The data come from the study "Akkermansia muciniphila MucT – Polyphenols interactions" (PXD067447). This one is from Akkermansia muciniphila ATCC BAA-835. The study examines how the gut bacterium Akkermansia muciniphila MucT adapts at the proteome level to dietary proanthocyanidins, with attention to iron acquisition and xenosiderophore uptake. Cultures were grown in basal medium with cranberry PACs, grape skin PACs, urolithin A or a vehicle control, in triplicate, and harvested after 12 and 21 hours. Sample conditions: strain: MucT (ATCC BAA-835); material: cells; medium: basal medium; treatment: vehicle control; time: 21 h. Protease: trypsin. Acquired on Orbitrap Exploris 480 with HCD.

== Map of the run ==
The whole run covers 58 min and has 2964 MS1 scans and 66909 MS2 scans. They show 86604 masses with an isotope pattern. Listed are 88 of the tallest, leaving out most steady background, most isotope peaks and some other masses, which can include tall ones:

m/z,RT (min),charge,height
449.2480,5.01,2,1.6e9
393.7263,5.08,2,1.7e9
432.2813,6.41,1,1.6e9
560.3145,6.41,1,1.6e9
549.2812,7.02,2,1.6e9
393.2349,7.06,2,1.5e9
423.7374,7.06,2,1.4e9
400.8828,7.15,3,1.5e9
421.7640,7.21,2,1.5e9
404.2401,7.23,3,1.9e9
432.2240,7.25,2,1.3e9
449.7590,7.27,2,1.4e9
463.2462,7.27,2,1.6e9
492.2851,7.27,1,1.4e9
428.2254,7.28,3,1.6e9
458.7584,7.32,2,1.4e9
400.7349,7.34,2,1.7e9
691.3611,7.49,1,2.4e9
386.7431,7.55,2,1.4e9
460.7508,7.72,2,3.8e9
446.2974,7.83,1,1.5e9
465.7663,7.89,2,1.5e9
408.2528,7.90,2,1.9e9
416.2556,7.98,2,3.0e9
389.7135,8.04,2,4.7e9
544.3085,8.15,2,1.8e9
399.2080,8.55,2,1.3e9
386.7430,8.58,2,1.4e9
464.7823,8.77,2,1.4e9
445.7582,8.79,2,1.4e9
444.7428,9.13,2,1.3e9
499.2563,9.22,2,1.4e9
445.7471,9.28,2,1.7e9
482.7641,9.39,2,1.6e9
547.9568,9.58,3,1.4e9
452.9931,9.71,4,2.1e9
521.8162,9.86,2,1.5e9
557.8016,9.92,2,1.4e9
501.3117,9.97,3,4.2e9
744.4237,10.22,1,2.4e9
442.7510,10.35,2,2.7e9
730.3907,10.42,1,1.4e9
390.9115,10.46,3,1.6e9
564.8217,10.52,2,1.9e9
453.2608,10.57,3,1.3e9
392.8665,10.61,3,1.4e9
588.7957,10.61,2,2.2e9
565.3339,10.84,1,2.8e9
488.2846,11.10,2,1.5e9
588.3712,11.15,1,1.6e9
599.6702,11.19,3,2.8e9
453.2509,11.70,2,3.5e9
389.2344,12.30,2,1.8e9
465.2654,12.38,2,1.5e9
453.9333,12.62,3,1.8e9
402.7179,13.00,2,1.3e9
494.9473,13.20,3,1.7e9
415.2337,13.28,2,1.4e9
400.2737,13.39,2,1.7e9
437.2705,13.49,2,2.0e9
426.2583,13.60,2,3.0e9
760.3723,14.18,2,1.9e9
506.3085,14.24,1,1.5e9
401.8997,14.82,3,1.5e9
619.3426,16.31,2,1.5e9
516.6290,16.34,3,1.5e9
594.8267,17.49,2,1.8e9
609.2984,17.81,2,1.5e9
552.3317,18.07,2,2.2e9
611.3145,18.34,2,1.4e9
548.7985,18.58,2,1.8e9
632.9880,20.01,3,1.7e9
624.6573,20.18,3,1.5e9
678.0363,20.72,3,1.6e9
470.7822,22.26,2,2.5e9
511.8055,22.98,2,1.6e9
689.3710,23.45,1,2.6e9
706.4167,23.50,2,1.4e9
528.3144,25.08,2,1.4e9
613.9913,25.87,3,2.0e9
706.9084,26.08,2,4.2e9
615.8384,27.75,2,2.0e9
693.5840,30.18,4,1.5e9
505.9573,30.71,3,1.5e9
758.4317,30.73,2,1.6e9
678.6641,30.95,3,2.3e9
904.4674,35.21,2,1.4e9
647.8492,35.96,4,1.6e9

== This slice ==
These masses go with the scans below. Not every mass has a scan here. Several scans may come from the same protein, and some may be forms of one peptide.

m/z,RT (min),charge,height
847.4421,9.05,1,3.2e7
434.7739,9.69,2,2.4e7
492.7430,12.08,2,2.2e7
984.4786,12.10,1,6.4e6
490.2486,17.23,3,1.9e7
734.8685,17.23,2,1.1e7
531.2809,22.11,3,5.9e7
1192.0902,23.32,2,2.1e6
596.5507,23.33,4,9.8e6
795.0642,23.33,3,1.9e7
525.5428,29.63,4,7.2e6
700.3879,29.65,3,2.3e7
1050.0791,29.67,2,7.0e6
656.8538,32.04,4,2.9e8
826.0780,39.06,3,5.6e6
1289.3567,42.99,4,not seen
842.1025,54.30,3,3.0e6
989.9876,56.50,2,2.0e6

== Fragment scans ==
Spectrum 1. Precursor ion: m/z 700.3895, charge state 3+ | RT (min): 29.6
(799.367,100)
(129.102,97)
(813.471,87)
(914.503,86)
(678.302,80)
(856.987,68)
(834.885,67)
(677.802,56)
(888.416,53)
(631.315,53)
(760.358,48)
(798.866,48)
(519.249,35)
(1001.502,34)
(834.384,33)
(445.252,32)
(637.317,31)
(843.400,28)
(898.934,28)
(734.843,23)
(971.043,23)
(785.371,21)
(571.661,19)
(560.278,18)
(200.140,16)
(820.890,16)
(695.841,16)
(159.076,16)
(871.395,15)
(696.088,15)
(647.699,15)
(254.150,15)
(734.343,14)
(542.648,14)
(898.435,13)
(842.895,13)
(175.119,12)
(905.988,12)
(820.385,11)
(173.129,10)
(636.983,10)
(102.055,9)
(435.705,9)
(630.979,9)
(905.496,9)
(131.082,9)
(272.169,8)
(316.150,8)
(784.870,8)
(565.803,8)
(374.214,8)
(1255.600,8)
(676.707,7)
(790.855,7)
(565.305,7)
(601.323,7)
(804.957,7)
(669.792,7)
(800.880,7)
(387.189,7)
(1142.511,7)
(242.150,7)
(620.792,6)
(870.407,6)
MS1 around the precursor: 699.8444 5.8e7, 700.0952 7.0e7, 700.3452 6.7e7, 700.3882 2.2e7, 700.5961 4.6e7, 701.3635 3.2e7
Peak labels: y1 at 175.12; y14²⁺ at 813.47; y15²⁺ at 856.99; y16²⁺ at 914.50; y17²⁺ at 971.04; y17³⁺ at 647.70; y18³⁺ at 676.71; b2 at 159.08; b4 at 387.19; y14-NH3²⁺ at 804.96; y16-H2O²⁺ at 905.50; y16-NH3²⁺ at 905.99; b3-H2O at 254.15; a2 at 131.08; int SLD at 316.15; imm. E at 102.06
Peptide call: ASLDSPENSKLRELLIASR 90%
Source protein: non-specific serine/threonine protein kinase (Amuc_1421, B2UKX1)
Probable second peptide in the scan: RFRYANNDMADLEAKLQEADAAGAR, 4+, precursor 699.84. Ions: y4 at 374.21; y5 at 445.25; y6 at 560.28; y7 at 631.32; y8 at 760.36; y9 at 888.42; y10 at 1001.50

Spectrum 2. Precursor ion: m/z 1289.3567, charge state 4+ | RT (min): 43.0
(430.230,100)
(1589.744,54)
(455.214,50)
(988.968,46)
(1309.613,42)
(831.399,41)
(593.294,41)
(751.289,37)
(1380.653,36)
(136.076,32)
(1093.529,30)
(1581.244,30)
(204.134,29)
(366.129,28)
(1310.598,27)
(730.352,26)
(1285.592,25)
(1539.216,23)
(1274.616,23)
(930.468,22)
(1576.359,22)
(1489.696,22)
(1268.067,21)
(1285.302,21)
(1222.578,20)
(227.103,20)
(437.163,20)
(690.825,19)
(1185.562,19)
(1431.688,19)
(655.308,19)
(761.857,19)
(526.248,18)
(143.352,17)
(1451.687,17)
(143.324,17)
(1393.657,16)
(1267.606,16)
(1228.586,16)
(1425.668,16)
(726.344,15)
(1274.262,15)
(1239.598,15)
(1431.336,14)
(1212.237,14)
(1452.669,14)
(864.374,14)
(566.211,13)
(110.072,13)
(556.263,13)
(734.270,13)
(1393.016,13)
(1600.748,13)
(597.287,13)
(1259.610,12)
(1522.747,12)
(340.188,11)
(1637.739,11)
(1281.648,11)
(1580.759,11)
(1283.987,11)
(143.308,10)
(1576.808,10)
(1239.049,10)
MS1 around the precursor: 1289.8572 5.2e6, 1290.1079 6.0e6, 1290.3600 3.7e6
Peak labels: nothing assigned
Peptide call: not identified

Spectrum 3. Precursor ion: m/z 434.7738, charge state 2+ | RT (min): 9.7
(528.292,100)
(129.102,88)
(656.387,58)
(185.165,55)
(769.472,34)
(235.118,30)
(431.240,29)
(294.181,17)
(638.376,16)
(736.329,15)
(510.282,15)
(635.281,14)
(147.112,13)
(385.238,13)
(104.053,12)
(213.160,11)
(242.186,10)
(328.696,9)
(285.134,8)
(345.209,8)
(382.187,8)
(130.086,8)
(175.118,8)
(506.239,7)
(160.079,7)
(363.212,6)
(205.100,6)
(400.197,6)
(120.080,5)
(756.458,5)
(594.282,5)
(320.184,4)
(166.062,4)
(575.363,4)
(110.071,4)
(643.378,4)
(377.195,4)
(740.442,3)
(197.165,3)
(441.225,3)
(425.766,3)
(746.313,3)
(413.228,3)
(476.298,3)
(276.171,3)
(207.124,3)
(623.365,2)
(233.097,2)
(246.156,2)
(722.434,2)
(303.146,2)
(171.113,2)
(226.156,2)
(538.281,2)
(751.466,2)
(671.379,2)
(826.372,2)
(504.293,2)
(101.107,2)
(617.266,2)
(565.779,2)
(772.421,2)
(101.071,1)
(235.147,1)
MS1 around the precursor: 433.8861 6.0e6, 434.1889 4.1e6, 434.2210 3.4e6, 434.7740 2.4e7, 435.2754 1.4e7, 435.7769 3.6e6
Peak labels: y1 at 147.11; y2 at 294.18; y3 at 431.24; y4 at 528.29; y5 at 656.39; y5²⁺ at 328.70; y6 at 769.47; y6²⁺ at 385.24; b2 at 213.16; b5 at 575.36; b6 at 722.43; y1-H2O at 129.10; y1-NH3 at 130.09; y2-H2O at 276.17; y3-H2O at 413.23; y4-H2O at 510.28; y5-NH3²⁺ at 320.18; a2 at 185.17; precursor-H2O²⁺ at 425.77; int PH-CO at 207.12; int KP at 226.16; int PH at 235.12; int LK at 242.19; int HF at 285.13; int KPH at 363.21; int PHF at 382.19; int LKPH at 476.30; imm. K at 101.11; imm. H at 110.07; imm. F at 120.08
Peptide call: VLKPHFK 99%
Source protein: non-specific serine/threonine protein kinase (Amuc_1421, B2UKX1)

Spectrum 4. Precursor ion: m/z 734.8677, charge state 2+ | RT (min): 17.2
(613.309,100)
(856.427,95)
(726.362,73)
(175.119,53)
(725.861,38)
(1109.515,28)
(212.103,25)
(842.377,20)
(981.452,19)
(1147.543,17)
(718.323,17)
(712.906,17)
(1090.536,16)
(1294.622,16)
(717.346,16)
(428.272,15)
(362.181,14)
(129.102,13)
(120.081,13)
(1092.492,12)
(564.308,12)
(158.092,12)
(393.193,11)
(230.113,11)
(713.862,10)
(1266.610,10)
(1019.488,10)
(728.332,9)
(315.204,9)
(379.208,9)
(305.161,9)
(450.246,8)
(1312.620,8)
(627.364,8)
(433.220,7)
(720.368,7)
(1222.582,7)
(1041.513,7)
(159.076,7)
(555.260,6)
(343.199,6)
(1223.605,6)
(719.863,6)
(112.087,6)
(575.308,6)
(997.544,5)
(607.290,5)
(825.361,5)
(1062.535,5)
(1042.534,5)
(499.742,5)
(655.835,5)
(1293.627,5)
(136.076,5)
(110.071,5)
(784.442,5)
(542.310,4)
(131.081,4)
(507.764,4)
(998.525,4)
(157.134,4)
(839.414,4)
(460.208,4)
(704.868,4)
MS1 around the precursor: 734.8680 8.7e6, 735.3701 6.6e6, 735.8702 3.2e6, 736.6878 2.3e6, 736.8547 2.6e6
Peak labels: y1 at 175.12; y3 at 379.21; y4 at 450.25; y5 at 613.31; y6 at 728.33; y7 at 842.38; y8²⁺ at 499.74; y11²⁺ at 655.84; b2 at 159.08; b3 at 230.11; b4 at 343.20; b6 at 627.36; b8 at 856.43; b9 at 1019.49; b10 at 1090.54; b11 at 1147.54; b12 at 1294.62; y1-NH3 at 158.09; y2-NH3 at 305.16; y3-NH3 at 362.18; y4-NH3 at 433.22; y7-NH3 at 825.36; y8-NH3 at 981.45; y9-NH3 at 1109.52; y9-NH3²⁺ at 555.26; y10-NH3 at 1222.58; y11-NH3 at 1293.63; b3-H2O at 212.10; b8-NH3 at 839.41; a2 at 131.08; a4 at 315.20; a10 at 1062.54; precursor-H2O²⁺ at 725.86; precursor-NH3²⁺ at 726.36; imm. R-NH3 at 112.09; imm. F at 120.08; imm. Y at 136.08
Peptide call: ASAIQRNDYAGFR 99%
Source protein: indole-3-glycerol-phosphate synthase (Amuc_0552, B2UP20)

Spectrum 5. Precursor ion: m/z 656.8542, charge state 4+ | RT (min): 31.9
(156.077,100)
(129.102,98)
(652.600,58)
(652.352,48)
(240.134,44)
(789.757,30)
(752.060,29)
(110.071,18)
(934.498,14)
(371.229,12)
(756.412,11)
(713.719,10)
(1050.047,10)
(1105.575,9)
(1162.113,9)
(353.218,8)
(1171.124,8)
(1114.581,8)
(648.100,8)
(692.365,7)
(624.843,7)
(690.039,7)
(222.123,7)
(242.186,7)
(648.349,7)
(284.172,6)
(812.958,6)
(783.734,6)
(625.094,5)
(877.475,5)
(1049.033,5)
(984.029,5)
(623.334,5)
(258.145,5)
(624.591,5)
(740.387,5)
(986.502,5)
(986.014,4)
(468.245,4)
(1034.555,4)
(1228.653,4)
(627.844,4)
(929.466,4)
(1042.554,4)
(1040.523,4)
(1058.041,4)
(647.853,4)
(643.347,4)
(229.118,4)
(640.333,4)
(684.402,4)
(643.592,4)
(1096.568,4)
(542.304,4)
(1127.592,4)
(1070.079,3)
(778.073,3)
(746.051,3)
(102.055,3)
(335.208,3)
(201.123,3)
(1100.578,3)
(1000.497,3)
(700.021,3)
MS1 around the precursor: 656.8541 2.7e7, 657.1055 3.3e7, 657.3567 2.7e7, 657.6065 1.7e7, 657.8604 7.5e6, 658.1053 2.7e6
Peak labels: nothing assigned
Peptide call: none found

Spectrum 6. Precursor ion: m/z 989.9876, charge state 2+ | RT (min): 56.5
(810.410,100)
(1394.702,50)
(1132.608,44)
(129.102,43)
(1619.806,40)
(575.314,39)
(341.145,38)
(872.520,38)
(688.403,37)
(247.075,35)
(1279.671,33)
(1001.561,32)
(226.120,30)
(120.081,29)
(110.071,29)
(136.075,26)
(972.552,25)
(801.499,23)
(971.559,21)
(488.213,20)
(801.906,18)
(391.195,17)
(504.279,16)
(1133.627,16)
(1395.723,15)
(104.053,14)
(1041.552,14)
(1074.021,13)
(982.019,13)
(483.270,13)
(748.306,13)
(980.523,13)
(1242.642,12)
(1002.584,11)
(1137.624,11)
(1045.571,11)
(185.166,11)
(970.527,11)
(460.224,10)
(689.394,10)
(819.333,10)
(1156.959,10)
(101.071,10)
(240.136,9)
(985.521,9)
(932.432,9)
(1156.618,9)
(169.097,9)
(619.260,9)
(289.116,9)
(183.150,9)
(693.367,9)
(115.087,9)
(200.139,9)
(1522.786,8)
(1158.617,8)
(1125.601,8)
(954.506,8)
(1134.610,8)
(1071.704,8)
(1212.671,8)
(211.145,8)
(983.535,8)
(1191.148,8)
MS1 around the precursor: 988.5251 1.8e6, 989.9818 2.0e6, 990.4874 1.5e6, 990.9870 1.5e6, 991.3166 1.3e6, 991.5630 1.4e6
Peak labels: y3 at 391.20; y4 at 504.28; y5 at 575.31; y6 at 688.40; y8 at 872.52; y9 at 1001.56; y10 at 1132.61; y11 at 1279.67; y12 at 1394.70; y13 at 1522.79; y14 at 1619.81; y14²⁺ at 810.41; b2 at 247.08; y14-NH3²⁺ at 801.91; int IP-CO at 183.15; int IP at 211.15; int PQ at 226.12; int PQD at 341.15; int PQDF at 488.21; int PQDFM at 619.26; imm. Q at 101.07; imm. M at 104.05; imm. F at 120.08
Peptide call: MDIPQDFMEAILALRTD 99%
Source protein: indole-3-glycerol-phosphate synthase (Amuc_0552, B2UP20)

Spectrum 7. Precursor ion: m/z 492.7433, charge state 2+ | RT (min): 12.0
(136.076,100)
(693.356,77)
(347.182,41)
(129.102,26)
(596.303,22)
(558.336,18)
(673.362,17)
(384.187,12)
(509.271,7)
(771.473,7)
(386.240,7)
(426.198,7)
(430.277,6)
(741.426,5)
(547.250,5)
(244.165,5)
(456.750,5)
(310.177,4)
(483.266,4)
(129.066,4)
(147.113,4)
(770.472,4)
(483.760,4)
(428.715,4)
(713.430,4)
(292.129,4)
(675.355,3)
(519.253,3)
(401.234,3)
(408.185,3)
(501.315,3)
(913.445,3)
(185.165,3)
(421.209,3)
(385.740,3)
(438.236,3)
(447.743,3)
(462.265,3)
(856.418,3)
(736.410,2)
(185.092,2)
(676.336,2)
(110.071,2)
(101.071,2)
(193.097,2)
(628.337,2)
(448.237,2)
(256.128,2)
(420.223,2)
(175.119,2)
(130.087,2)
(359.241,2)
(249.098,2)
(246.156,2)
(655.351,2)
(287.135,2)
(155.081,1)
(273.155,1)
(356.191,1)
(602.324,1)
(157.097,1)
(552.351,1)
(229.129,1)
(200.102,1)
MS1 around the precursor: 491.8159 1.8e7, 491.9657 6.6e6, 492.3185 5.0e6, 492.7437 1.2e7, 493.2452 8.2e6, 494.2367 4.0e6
Peak labels: y1 at 147.11; y2 at 310.18; y3 at 438.24; y4 at 509.27; y5 at 596.30; y6 at 693.36; y6²⁺ at 347.18; y7 at 856.42; y7²⁺ at 428.72; y8 at 913.45; b2 at 129.07; b3 at 292.13; b6 at 547.25; y1-H2O at 129.10; y1-NH3 at 130.09; y3-H2O at 420.22; y3-NH3 at 421.21; y6-NH3 at 676.34; a2 at 101.07; a6 at 519.25; int PS-CO at 157.10; int PS at 185.09; int AQ at 200.10; int PSA at 256.13; int SAQ at 287.14; int PSAQ at 384.19; imm. Y at 136.08
Peptide call: AGYPSAQYK 99%
Source protein: non-specific serine/threonine protein kinase (Amuc_1421, B2UKX1)

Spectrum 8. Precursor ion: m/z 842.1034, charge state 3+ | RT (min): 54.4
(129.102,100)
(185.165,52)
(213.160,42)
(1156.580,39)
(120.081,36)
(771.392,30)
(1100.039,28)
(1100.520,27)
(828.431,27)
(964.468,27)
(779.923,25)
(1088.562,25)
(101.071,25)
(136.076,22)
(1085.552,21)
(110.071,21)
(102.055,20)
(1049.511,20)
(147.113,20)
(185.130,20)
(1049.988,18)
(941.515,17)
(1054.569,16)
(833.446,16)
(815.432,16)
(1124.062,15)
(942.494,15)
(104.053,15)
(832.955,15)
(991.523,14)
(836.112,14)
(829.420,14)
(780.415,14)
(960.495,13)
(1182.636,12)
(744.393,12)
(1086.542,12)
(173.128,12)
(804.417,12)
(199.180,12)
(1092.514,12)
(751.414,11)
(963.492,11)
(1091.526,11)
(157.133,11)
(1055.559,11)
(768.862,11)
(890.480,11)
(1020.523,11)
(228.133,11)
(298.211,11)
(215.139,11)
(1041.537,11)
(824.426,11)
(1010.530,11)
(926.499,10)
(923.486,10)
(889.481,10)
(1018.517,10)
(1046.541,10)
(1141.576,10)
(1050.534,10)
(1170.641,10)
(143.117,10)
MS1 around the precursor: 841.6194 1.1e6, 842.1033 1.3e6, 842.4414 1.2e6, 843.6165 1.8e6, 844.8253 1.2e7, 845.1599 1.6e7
Peak labels: y8 at 963.49; y9 at 1050.53; y19²⁺ at 1020.52; b11 at 1085.55; b16²⁺ at 829.42; b8-H2O at 780.42; imm. Q at 101.07; imm. E at 102.06; imm. F at 120.08
Peptide call: DLRVEGGAVSTIQFSPEEFKSAR as its M+1 isotope 60%
Source protein: non-specific serine/threonine protein kinase (Amuc_1421, B2UKX1), if the peptide is right

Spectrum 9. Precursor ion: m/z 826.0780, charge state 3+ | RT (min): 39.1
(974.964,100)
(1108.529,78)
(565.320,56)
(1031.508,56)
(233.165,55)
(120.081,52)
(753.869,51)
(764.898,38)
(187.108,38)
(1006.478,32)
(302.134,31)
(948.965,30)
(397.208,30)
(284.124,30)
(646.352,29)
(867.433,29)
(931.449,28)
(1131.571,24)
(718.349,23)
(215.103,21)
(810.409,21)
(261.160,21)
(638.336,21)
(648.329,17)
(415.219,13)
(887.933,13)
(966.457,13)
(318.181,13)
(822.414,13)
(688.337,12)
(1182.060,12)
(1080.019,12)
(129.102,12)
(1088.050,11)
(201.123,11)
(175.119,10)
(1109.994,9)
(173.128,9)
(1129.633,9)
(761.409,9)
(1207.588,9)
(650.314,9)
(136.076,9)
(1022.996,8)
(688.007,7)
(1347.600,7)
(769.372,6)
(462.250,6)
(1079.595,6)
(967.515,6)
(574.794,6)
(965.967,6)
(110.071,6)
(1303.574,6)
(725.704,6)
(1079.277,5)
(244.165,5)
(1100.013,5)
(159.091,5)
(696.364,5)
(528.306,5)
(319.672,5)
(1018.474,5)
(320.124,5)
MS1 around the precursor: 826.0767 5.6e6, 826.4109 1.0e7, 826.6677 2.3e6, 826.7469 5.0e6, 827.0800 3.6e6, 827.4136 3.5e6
Peak labels: y1 at 175.12; y6 at 646.35; y10 at 1129.63; y10²⁺ at 565.32; y12²⁺ at 696.36; y13²⁺ at 764.90; y14²⁺ at 822.41; y15²⁺ at 887.93; y16²⁺ at 931.45; y17²⁺ at 974.96; y18²⁺ at 1031.51; y19²⁺ at 1088.05; y19³⁺ at 725.70; y20²⁺ at 1131.57; b2 at 215.10; b3 at 302.13; b4 at 415.22; b5 at 528.31; b12 at 1347.60; y17-H2O²⁺ at 965.97; y17-NH3²⁺ at 966.46; y18-NH3²⁺ at 1023.00; b3-H2O at 284.12; b4-H2O at 397.21; a2 at 187.11; int SL-CO at 173.13; int SL at 201.12; imm. H at 110.07; imm. F at 120.08
Peptide call: DVSLLSSMDHFDVRLDSPSLSR 99%
Source protein: non-specific serine/threonine protein kinase (Amuc_1421, B2UKX1)

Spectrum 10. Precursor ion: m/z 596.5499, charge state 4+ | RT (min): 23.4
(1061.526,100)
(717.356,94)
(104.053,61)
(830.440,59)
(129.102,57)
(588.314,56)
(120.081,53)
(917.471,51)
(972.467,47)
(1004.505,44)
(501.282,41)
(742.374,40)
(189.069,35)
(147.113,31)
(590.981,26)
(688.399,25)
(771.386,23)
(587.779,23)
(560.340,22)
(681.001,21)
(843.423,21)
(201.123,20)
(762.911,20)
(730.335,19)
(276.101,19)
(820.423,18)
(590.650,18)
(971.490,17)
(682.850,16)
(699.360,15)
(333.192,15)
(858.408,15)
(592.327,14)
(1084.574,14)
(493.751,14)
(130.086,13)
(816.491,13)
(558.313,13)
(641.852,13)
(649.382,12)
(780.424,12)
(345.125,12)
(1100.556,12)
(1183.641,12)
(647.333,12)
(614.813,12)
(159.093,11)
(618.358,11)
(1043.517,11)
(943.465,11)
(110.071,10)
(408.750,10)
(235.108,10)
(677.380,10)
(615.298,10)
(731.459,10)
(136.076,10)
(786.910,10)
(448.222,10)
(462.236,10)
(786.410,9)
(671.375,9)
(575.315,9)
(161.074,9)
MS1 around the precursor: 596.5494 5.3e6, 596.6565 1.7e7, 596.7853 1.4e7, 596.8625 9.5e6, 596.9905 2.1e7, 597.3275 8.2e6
Peak labels: y4 at 462.24; y5 at 575.32; y12²⁺ at 647.33; y13²⁺ at 682.85; y18³⁺ at 681.00; y20³⁺ at 742.37; y21³⁺ at 771.39; b13-NH3²⁺ at 717.36; imm. F at 120.08; imm. Y at 136.08
Peptide call: ASAIQRNDYAGFRTAADLGETR 90%
Source protein: indole-3-glycerol-phosphate synthase (Amuc_0552, B2UP20)
Probable second peptide in the scan: MGSSLESPAWK, 2+, precursor 596.79. Ions: y1 at 147.11; b2 at 189.07; b3 at 276.10; y2 at 333.19; y4 at 501.28; y5 at 588.31; y7 at 830.44; y8 at 917.47; y9 at 1004.51; y10 at 1061.53

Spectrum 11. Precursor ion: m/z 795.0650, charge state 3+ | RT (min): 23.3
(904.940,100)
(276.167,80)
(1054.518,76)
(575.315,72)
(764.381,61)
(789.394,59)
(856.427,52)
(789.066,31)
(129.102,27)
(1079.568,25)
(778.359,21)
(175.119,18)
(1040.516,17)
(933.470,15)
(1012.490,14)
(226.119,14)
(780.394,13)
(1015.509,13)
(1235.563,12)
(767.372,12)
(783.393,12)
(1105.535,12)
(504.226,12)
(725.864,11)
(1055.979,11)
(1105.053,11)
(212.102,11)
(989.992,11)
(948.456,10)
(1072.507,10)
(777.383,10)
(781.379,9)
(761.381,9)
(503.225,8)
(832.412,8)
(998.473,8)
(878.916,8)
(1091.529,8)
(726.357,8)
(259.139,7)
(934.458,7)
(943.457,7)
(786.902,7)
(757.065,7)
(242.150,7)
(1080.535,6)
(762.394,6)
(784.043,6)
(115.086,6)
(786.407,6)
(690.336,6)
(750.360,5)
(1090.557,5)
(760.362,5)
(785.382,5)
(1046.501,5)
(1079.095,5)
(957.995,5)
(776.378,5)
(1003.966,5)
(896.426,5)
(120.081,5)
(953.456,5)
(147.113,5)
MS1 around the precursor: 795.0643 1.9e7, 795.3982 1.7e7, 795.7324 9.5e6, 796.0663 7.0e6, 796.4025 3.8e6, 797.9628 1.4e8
Peak labels: y1 at 175.12; y2 at 276.17; y5 at 575.32; y6 at 690.34; y7 at 761.38; y8 at 832.41; y9 at 933.47; y14²⁺ at 764.38; y16²⁺ at 878.92; b8 at 856.43; b13²⁺ at 725.86; b14²⁺ at 776.38; b17²⁺ at 904.94; b19²⁺ at 989.99; b20²⁺ at 1054.52; y2-NH3 at 259.14; y17-NH3²⁺ at 948.46; y18-NH3²⁺ at 1012.49; b3-H2O at 212.10; b10-H2O at 1072.51; b14-H2O²⁺ at 767.37; b17-NH3²⁺ at 896.43; precursor-H2O³⁺ at 789.07; precursor-NH3³⁺ at 789.39; int IQ at 242.15; imm. F at 120.08
Peptide call: ASAIQRNDYAGFRTAADLGETR 90%
Source protein: indole-3-glycerol-phosphate synthase (Amuc_0552, B2UP20)

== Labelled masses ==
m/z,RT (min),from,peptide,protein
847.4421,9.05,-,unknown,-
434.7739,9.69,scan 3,VLKPHFK,non-specific serine/threonine protein kinase (B2UKX1)
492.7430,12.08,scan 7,AGYPSAQYK,non-specific serine/threonine protein kinase (B2UKX1)
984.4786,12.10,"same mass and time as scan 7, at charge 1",AGYPSAQYK,non-specific serine/threonine protein kinase (B2UKX1)
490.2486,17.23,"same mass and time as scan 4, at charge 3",ASAIQRNDYAGFR,indole-3-glycerol-phosphate synthase (B2UP20)
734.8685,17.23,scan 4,ASAIQRNDYAGFR,indole-3-glycerol-phosphate synthase (B2UP20)
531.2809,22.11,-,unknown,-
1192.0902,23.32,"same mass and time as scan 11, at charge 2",ASAIQRNDYAGFRTAADLGETR,indole-3-glycerol-phosphate synthase (B2UP20)
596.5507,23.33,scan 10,ASAIQRNDYAGFRTAADLGETR,indole-3-glycerol-phosphate synthase (B2UP20)
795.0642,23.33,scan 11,ASAIQRNDYAGFRTAADLGETR,indole-3-glycerol-phosphate synthase (B2UP20)
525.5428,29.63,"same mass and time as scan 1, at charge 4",ASLDSPENSKLRELLIASR,non-specific serine/threonine protein kinase (B2UKX1)
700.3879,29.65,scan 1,ASLDSPENSKLRELLIASR,non-specific serine/threonine protein kinase (B2UKX1)
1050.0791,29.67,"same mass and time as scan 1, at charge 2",ASLDSPENSKLRELLIASR,non-specific serine/threonine protein kinase (B2UKX1)
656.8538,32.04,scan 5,unknown,-
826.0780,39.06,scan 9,DVSLLSSMDHFDVRLDSPSLSR,non-specific serine/threonine protein kinase (B2UKX1)
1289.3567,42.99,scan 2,unknown,-
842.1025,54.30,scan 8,DLRVEGGAVSTIQFSPEEFKSAR as its M+1 isotope (uncertain),"non-specific serine/threonine protein kinase (B2UKX1), if the peptide is right"
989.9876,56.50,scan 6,MDIPQDFMEAILALRTD,indole-3-glycerol-phosphate synthase (B2UP20)

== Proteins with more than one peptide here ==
- Scans 1, 3, 7 and 9: 4 peptides of non-specific serine/threonine protein kinase (Amuc_1421, B2UKX1). These scans cover residues 430-451, 556-562, 574-592 and 618-626 of its 871 residues. Scan 8 may belong here too.
- Scans 4, 6, 10 and 11: 3 peptides of indole-3-glycerol-phosphate synthase (Amuc_0552, B2UP20). These scans cover residues 27-48 and 245-261 of its 261 residues.